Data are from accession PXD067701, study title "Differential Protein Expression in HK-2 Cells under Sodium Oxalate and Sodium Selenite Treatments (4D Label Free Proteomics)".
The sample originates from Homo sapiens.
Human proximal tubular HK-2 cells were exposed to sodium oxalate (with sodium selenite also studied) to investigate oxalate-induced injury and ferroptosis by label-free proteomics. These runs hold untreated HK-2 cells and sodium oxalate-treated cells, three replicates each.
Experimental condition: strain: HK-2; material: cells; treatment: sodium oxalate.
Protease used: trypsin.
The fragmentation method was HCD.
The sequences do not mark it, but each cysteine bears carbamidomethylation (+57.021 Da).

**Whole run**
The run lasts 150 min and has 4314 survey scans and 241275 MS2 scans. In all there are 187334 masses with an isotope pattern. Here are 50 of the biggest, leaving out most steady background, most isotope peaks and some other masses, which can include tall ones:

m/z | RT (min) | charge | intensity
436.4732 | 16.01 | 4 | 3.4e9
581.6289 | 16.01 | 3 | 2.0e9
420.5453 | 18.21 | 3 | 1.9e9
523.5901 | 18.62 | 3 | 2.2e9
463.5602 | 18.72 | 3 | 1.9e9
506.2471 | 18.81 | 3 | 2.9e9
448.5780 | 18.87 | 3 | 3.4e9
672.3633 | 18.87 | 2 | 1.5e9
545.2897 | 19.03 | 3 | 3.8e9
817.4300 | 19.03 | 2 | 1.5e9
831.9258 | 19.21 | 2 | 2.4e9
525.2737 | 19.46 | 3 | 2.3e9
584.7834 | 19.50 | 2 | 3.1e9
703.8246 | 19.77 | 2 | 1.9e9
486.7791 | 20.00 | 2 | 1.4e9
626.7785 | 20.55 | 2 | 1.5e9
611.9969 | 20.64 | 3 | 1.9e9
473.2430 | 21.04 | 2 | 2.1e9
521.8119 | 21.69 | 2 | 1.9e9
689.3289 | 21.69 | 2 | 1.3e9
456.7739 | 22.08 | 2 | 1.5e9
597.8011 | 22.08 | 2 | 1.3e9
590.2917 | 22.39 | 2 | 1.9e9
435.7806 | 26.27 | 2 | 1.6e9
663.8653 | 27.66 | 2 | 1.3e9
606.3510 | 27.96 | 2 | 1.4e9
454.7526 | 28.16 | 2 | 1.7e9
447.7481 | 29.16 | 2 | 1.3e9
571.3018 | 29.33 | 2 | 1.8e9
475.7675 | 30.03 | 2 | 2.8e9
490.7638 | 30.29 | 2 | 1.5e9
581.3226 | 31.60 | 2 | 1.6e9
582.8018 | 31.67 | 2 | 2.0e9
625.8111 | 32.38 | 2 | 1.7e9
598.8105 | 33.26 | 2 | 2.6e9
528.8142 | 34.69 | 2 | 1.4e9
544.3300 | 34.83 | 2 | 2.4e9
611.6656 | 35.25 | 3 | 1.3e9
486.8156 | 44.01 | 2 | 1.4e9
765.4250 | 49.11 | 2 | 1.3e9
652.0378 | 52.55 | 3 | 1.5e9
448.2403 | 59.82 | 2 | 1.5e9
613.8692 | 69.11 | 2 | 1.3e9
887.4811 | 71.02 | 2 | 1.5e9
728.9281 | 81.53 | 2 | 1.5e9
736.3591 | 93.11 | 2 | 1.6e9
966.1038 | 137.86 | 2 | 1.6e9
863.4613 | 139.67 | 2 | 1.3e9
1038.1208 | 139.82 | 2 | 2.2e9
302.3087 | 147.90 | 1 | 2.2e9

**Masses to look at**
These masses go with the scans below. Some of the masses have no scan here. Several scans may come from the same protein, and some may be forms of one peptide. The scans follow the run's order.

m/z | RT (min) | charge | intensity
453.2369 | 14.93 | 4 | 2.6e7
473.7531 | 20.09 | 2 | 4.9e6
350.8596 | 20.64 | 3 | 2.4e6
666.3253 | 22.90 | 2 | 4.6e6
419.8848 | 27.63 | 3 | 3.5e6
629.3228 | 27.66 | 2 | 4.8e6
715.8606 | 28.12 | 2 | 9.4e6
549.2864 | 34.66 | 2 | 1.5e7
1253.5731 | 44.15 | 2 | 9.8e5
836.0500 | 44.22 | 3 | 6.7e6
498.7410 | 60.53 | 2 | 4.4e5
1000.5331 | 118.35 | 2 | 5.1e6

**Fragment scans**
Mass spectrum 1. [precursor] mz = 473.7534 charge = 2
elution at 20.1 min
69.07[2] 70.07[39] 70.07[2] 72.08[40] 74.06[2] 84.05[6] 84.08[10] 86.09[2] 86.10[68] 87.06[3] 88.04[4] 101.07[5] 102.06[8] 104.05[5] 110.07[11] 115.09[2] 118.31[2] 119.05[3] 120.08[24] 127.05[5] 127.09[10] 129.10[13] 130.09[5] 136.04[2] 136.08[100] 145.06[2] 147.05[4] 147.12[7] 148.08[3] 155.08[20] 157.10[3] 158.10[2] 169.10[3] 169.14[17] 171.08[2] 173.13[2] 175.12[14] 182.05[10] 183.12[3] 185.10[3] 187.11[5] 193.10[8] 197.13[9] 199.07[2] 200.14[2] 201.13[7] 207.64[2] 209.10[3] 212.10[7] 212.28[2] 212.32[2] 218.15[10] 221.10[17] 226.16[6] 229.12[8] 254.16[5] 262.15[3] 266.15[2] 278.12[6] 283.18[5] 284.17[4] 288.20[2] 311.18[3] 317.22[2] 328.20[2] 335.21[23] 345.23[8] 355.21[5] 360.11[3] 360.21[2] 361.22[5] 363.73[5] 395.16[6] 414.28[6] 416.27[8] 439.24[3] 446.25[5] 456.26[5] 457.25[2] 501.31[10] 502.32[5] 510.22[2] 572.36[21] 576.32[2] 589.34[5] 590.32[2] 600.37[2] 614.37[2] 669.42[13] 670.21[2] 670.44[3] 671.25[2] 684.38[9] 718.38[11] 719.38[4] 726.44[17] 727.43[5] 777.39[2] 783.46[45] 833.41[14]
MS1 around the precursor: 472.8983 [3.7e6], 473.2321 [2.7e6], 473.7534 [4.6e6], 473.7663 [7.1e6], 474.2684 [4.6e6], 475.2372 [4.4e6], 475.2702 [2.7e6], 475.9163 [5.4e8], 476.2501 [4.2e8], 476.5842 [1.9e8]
Assignment: IDEDIVSR
Estimated confidence: leaning
Source protein: Torsin-1A (TOR1A, O14656), if the peptide is right
Peak assignments: y1 +R at 175.12, y2 +S at 262.15, y3 +V at 361.22, y5 +DI at 589.34, y6 +E at 718.38, y7 +D at 833.41, b2 +ID at 229.12, y1-17 at 158.10, a2 at 201.13, internal DED at 360.11, Imm-V at 72.08, Imm-E-18 at 84.05, Imm-L/I at 86.10, Imm-D at 88.04, Imm-E at 102.06

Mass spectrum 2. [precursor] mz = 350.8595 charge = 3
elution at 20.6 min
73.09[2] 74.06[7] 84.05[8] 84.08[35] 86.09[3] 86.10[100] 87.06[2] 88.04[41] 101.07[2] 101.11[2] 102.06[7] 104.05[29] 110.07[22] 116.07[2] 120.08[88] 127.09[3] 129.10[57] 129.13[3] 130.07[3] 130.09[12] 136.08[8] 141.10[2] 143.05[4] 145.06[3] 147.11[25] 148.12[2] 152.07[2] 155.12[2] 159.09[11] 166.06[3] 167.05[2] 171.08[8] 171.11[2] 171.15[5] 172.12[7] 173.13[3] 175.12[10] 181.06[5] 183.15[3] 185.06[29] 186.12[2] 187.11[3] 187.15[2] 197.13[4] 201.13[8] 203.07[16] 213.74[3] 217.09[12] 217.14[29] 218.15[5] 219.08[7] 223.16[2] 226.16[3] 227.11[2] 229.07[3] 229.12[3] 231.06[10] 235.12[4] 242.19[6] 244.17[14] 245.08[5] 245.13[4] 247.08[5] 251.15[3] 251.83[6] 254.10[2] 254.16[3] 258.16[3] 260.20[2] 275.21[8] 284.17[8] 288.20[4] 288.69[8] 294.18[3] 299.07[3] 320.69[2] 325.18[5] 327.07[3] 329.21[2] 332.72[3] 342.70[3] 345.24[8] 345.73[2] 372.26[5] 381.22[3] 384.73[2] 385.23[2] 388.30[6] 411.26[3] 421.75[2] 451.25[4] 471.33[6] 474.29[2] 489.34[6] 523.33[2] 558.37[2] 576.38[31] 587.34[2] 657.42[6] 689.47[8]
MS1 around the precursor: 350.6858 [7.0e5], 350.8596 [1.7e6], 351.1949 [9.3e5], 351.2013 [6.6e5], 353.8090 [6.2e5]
Assignment: DDMISTLKK
Estimated confidence: confident
Source protein: T-complex protein 1 subunit gamma (CCT3, P49368)
Peak assignments: y1 +K at 147.11, y1(2+) at 74.06, y2 +K at 275.21, y3 +L at 388.30, y4 +T at 489.34, y5 +S at 576.38, y5(2+) at 288.69, y6 +I at 689.47, y6(2+) at 345.24, b2 +DD at 231.06, y1-18 at 129.10, y1-17 at 130.09, y4-18 at 471.33, y5-18 at 558.37, a1 at 88.04, a2 at 203.07, Imm-K-17 at 84.08, Imm-L/I at 86.10, Imm-K at 101.11, Imm-M at 104.05, y1 iso1 at 148.12

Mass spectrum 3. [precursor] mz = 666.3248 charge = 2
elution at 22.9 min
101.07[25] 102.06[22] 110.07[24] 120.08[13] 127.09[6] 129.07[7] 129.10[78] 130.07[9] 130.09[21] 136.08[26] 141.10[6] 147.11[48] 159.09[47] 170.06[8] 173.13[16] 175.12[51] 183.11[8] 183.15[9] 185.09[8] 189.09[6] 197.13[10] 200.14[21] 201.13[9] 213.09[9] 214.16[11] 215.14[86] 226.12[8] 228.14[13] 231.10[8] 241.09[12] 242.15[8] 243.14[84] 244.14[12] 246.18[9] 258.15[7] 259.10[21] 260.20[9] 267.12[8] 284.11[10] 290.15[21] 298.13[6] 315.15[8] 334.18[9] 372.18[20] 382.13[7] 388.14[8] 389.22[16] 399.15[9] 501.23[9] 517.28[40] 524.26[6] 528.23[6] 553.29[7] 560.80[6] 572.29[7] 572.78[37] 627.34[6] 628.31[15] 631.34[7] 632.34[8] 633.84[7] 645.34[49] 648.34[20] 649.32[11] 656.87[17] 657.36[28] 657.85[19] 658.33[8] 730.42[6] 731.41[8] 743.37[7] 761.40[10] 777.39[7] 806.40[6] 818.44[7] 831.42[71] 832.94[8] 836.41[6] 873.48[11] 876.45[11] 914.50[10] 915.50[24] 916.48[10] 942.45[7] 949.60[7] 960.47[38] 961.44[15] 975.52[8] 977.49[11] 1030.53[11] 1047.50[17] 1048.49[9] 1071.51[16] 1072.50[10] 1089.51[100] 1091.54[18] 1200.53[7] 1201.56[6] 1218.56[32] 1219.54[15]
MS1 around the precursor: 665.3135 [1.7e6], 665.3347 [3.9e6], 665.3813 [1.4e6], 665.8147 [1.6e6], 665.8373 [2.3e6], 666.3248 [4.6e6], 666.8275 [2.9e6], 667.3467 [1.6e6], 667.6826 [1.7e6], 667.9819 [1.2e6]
Assignment: IEEEWQQVDR
Estimated confidence: confident
Source protein: Lamina-associated polypeptide 2, isoform alpha (TMPO, P42166)
Peak assignments: y1 +R at 175.12, y2 +D at 290.15, y3 +V at 389.22, y4 +Q at 517.28, y5 +Q at 645.34, y6 +W at 831.42, y7 +E at 960.47, y8 +E at 1089.51, y9 +E at 1218.56, b2 +IE at 243.14, b3 +E at 372.18, y5-17 at 628.31, y7-18 at 942.45, y8-18 at 1071.51, a2 at 215.14, internal EEE at 388.14, Imm-Q at 101.07, Imm-E at 102.06, Imm-W at 159.09

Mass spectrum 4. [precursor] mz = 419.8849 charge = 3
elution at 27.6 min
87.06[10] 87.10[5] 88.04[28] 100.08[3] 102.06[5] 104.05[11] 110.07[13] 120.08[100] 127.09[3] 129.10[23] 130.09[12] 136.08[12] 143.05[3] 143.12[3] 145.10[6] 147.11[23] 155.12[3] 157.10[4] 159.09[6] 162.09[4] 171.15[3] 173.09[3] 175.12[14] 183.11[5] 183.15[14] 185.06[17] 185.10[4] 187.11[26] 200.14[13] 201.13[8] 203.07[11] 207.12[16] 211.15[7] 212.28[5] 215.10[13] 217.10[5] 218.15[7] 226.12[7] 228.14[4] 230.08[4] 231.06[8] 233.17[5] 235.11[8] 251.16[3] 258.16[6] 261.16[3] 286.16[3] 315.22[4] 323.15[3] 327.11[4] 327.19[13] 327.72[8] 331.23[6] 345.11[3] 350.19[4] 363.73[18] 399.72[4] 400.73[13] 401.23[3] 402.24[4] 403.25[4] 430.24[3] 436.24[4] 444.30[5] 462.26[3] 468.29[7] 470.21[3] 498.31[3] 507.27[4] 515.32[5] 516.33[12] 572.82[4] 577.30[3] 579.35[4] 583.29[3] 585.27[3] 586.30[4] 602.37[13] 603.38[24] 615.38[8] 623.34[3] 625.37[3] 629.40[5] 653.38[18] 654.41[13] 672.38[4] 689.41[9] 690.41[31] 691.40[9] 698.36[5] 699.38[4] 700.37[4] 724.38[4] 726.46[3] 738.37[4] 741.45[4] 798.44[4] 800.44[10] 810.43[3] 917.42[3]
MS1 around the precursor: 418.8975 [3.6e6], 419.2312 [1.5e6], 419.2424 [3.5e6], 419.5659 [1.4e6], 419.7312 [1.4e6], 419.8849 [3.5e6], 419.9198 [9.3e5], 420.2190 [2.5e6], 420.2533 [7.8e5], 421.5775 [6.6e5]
Assignment: DDNLFGQHLAK
Estimated confidence: confident
Source protein: Torsin-1A (TOR1A, O14656)
Peak assignments: y1 +K at 147.11, y2 +A at 218.15, y4 +HL at 468.29, y6 +GQ at 653.38, y6(2+) at 327.19, y7 +F at 800.44, y7(2+) at 400.73, b2 +DD at 231.06, b3 +N at 345.11, y1-18 at 129.10, y1-17 at 130.09, y2-18 at 200.14, y2-17 at 201.13, a1 at 88.04, a2 at 203.07, internal GQHL at 436.24, Imm-N at 87.06, Imm-H at 110.07, Imm-F at 120.08

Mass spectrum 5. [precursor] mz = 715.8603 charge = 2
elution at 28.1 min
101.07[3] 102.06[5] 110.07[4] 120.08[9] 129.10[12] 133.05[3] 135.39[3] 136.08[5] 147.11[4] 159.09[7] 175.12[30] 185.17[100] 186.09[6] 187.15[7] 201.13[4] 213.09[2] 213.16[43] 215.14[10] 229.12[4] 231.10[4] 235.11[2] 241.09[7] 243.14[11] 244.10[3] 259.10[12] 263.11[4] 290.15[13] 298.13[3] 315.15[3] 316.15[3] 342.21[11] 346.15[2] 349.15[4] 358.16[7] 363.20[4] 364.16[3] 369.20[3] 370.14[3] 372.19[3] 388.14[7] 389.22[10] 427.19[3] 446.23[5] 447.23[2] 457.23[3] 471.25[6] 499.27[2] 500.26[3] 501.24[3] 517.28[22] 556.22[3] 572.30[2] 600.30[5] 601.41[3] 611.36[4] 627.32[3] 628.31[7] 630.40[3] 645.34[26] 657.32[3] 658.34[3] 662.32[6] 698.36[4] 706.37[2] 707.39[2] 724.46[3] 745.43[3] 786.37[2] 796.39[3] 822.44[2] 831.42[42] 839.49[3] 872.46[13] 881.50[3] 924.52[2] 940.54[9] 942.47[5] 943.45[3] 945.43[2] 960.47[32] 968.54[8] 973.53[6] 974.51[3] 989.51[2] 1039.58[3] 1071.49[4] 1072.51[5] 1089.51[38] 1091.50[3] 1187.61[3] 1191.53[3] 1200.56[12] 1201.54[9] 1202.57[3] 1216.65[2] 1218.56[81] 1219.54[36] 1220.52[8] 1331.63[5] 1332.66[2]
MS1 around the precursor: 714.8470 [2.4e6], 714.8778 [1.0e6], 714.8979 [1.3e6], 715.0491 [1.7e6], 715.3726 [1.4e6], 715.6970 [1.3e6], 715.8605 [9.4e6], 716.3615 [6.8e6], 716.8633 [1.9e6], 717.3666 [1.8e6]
Relative to scan 3, this peptide measures about 99.07 Da heavier. Shared peaks include scan 3's y2, y3, y4, y5, y6, y7, y8 and y9. Shifted by that mass: scan 3's b2 to 342.21 (b3 here), b3 to 471.25 (b4 here).
Assignment: VIEEEWQQVDR
Estimated confidence: confident
Source protein: Lamina-associated polypeptide 2, isoform alpha (TMPO, P42166)
Peak assignments: y1 +R at 175.12, y2 +D at 290.15, y3 +V at 389.22, y4 +Q at 517.28, y5 +Q at 645.34, y6 +W at 831.42, y7 +E at 960.47, y8 +E at 1089.51, y9 +E at 1218.56, y10 +I at 1331.63, b2 +VI at 213.16, b3 +E at 342.21, b4 +E at 471.25, b5 +E at 600.30, b6 +W at 786.37, y4-18 at 499.27, y5-17 at 628.31, y7-17 at 943.45, y8-18 at 1071.49, y9-17 at 1201.54, y10-18(2+) at 657.32, a2 at 185.17, a5 at 572.30, internal EE-28 at 231.10, internal EE-18 at 241.09, internal EE at 259.10, internal EEE at 388.14, Imm-Q at 101.07, Imm-E at 102.06, Imm-W at 159.09
Further peaks fit a co-eluting peptide: IEDVTPIPSDSTR [z=2] - b2 at 243.14, b3 at 358.16, b4 at 457.23, y6 at 662.32, y8 at 872.46, y11 at 1187.61

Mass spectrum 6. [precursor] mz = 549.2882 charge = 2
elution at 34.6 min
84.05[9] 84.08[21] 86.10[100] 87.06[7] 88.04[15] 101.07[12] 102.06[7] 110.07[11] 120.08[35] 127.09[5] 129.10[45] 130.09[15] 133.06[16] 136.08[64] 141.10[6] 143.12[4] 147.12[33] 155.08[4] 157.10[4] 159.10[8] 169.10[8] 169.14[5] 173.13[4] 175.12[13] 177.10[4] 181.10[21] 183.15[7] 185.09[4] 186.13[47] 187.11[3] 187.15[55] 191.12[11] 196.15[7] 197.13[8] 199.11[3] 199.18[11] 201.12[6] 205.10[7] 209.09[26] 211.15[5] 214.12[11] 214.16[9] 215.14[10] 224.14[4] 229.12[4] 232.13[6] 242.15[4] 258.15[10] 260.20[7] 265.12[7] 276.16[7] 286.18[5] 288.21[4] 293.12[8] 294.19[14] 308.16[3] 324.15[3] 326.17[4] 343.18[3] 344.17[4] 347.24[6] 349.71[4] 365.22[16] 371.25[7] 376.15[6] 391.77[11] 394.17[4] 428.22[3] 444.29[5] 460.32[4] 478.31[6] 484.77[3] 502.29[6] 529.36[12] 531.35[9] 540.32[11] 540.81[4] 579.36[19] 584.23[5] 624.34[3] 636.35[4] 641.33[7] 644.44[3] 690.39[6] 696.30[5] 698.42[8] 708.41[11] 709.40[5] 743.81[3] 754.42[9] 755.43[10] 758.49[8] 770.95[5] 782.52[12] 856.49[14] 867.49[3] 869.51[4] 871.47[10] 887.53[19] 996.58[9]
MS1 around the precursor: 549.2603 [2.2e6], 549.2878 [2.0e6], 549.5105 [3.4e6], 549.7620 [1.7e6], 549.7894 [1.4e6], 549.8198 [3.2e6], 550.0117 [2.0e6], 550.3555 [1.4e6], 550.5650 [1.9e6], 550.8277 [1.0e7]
Assignment: EPYETIAFK
Estimated confidence: confident
Source protein: Splicing factor 3A subunit 2 (SF3A2, Q15428)
Peak assignments: y1 +K at 147.12, y2 +F at 294.19, y3 +A at 365.22, y4 +I at 478.31, y5 +T at 579.36, y6 +E at 708.41, y7 +Y at 871.47, y8(2+) +P at 484.77, y1-18 at 129.10, y1-17 at 130.09, y6-18 at 690.39, b2-18 at 209.09, a1 at 102.06, a2 at 199.11, Imm-E-18 at 84.05, Imm-K-17 at 84.08, Imm-L/I at 86.10, Imm-F at 120.08, Imm-Y at 136.08

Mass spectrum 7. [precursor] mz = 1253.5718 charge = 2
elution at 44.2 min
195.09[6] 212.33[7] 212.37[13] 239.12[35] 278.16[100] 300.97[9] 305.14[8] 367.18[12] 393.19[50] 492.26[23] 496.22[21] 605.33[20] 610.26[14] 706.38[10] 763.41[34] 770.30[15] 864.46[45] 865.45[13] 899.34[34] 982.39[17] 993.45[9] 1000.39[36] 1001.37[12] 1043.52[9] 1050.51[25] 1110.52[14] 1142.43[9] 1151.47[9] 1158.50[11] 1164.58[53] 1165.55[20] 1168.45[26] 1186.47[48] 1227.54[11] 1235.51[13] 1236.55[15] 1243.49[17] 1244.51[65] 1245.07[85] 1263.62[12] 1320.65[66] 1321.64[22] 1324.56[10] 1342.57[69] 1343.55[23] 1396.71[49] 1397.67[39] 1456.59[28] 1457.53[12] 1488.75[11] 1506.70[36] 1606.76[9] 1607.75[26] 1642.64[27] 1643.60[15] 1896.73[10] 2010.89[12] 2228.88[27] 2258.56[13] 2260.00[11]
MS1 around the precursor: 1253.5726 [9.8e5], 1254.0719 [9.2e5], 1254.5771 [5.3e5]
Assignment: HTQENCETWGVNGETGTLVDMK
Estimated confidence: confident
Source protein: T-complex protein 1 subunit gamma (CCT3, P49368)
Peak assignments: y2 +MK at 278.16, y3 +D at 393.19, y4 +V at 492.26, y5 +L at 605.33, y6 +T at 706.38, y7 +G at 763.41, y8 +T at 864.46, y10 +GE at 1050.51, y11 +N at 1164.58, y12 +V at 1263.62, y13 +G at 1320.65, y14 +W at 1506.70, y15 +T at 1607.75, y18 +NCE at 2010.89, b2 +HT at 239.12, b3 +Q at 367.18, b4 +E at 496.22, b5 +N at 610.26, b6 +C at 770.30, b7 +E at 899.34, b8 +T at 1000.39, b9 +W at 1186.47, b10 +G at 1243.49, b11 +V at 1342.57, b12 +N at 1456.59, b14 +GE at 1642.64, y14-18 at 1488.75, b8-18 at 982.39, b9-18 at 1168.45, b11-18 at 1324.56, precursor-17(2+) at 1245.07

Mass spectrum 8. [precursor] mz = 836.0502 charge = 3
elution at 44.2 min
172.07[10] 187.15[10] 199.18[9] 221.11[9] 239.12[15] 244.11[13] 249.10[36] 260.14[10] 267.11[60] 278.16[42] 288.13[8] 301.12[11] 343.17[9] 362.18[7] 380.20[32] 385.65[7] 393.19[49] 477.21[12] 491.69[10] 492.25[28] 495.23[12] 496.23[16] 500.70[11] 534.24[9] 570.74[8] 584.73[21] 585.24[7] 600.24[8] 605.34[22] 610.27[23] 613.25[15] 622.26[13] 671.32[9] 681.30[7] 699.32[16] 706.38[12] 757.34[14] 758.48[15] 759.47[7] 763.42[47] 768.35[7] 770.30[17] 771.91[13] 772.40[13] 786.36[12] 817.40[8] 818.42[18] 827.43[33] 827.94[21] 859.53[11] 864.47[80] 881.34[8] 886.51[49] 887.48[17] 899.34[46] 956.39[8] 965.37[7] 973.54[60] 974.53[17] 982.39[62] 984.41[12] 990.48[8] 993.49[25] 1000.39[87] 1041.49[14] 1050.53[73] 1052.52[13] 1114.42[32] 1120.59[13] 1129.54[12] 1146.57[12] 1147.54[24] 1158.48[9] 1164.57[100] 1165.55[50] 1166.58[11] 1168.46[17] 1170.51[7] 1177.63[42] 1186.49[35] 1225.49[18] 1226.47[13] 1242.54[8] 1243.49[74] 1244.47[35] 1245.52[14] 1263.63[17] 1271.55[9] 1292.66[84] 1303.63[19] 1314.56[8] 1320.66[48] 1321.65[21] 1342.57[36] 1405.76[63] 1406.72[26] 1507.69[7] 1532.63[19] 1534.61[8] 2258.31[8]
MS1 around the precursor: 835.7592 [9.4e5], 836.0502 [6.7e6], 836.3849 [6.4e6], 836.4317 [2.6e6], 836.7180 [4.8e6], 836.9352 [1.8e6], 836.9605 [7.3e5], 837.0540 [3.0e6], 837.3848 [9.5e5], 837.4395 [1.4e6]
The same neutral mass as scan 7, at another charge and at about the same time. Recurring here: scan 7's y4, y6, y7, y8, y10, y11, y12 and y13.
Assignment: HTQENCETWGVNGETGTLVDMK
Estimated confidence: confident
Source protein: T-complex protein 1 subunit gamma (CCT3, P49368)
Peak assignments: y2 +MK at 278.16, y3 +D at 393.19, y4 +V at 492.25, y5 +L at 605.34, y6 +T at 706.38, y7 +G at 763.42, y8 +T at 864.47, y9 +E at 993.49, y10 +G at 1050.53, y11 +N at 1164.57, y12 +V at 1263.63, y13 +G at 1320.66, b2 +HT at 239.12, b4 +QE at 496.23, b5 +N at 610.27, b6 +C at 770.30, b6(2+) at 385.65, b7 +E at 899.34, b8 +T at 1000.39, b8(2+) at 500.70, b9 +W at 1186.49, b10 +G at 1243.49, b10(2+) at 622.26, b11 +V at 1342.57, y11-18 at 1146.57, y11-17 at 1147.54, y13-17 at 1303.63, b2-18 at 221.11, b7-18 at 881.34, b8-18 at 982.39, b8-18(2+) at 491.69, b9-18 at 1168.46, b9-18(2+) at 584.73, b9-17(2+) at 585.24, b10-18 at 1225.49, b10-17 at 1226.47, b10-18(2+) at 613.25, a9 at 1158.48, a11 at 1314.56, internal NG at 172.07, internal WG at 244.11, internal NGE at 301.12

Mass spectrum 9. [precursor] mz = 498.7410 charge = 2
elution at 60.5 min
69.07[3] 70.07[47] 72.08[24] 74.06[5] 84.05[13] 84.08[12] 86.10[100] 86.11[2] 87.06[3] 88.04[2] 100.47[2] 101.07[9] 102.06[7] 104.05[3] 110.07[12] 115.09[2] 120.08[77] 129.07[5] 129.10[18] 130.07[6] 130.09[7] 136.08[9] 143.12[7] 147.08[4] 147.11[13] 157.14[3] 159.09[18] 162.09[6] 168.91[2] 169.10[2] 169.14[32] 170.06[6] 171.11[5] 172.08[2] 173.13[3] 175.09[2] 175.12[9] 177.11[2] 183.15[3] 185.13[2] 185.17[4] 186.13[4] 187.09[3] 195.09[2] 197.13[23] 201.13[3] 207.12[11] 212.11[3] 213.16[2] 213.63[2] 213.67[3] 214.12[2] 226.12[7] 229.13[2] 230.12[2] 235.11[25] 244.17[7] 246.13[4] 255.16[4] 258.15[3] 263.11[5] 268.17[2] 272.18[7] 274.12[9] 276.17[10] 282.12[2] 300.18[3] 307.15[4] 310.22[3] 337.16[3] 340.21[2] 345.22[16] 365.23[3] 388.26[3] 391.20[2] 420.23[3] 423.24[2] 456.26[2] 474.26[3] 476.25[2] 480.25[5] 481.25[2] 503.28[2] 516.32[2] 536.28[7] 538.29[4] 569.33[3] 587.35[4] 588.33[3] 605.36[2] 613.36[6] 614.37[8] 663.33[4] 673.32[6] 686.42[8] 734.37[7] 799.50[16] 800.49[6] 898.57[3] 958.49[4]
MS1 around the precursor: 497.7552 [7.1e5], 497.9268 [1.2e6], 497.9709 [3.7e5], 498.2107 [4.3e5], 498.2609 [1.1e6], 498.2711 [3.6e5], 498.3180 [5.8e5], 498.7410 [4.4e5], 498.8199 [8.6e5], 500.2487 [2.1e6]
Assignment: DFAGWLCK
Estimated confidence: tentative
Source protein: Dual specificity mitogen-activated protein kinase kinase 2 (MAP2K2, P36507), if the peptide is right
Peak assignments: y1 +K at 147.11, y2 +C at 307.15, y3 +L at 420.23, y5 +GW at 663.33, y6 +A at 734.37, b2 +DF at 263.11, y1-18 at 129.10, y1-17 at 130.09, a1 at 88.04, a2 at 235.11, Imm-K-17 at 84.08, Imm-L/I at 86.10, Imm-F at 120.08, Imm-W at 159.09

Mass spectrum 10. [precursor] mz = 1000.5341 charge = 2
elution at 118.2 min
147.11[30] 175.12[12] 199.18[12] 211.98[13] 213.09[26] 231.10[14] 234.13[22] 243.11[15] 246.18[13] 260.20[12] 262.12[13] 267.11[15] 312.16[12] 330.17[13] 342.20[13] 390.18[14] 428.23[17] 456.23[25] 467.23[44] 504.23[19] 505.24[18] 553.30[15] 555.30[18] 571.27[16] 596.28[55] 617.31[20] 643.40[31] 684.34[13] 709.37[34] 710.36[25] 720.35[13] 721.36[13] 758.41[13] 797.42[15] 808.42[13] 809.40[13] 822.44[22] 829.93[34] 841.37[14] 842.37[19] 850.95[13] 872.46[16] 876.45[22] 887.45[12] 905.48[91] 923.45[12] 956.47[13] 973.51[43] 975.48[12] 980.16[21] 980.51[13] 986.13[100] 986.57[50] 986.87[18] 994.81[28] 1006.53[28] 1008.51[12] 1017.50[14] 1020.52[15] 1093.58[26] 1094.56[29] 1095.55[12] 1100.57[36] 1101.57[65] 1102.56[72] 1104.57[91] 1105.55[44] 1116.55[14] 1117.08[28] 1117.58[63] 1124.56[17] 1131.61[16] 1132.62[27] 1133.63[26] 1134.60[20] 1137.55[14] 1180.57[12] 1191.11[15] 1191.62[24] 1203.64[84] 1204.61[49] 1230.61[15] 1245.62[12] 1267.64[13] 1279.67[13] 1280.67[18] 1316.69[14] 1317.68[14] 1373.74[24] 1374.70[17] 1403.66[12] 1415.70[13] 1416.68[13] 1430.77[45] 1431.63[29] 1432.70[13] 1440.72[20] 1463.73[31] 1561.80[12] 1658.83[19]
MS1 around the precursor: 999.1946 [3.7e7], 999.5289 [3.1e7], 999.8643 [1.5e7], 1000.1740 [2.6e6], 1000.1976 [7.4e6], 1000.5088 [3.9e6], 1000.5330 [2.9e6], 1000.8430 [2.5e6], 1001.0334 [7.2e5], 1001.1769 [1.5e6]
Assignment: LLDPMGGIVMTNDGNAILR
Estimated confidence: confident
Source protein: T-complex protein 1 subunit gamma (CCT3, P49368)
Peak assignments: y1 +R at 175.12, y6 at 643.40, y7 +D at 758.41, y8 +N at 872.46, y9 +T at 973.51, y10 +M at 1104.57, y11 +V at 1203.64, y12 +I at 1316.69, y13 +G at 1373.74, y14 +G at 1430.77, y15 +M at 1561.80, y16 +P at 1658.83, y16(2+) at 829.93, y17(2+) +D at 887.45, b3 +LLD at 342.20, b7 at 684.34, b8 +I at 797.42, y9-17 at 956.47, a2 at 199.18

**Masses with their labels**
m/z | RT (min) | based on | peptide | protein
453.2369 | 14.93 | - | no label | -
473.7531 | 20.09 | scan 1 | IDEDIVSR (uncertain) | TOR1A, if the peptide is right
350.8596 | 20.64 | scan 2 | DDMISTLKK | CCT3
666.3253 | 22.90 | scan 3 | IEEEWQQVDR | TMPO
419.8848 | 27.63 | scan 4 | DDNLFGQHLAK | TOR1A
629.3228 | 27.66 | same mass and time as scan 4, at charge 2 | DDNLFGQHLAK | TOR1A
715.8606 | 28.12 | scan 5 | VIEEEWQQVDR | TMPO
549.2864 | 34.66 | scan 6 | EPYETIAFK | SF3A2
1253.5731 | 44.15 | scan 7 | HTQENCETWGVNGETGTLVDMK | CCT3
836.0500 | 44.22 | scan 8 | HTQENCETWGVNGETGTLVDMK | CCT3
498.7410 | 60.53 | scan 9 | DFAGWLCK (uncertain) | MAP2K2, if the peptide is right
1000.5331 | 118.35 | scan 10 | LLDPMGGIVMTNDGNAILR | CCT3

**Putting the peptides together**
- Scans 2, 7, 8 and 10: 3 peptides of T-complex protein 1 subunit gamma (CCT3, P49368). These scans cover residues 50-68, 131-139 and 470-491 of its 545 residues.
- Scans 3 and 5: 2 peptides of Lamina-associated polypeptide 2, isoform alpha (TMPO, P42166). These scans cover residues 501-511 of its 694 residues.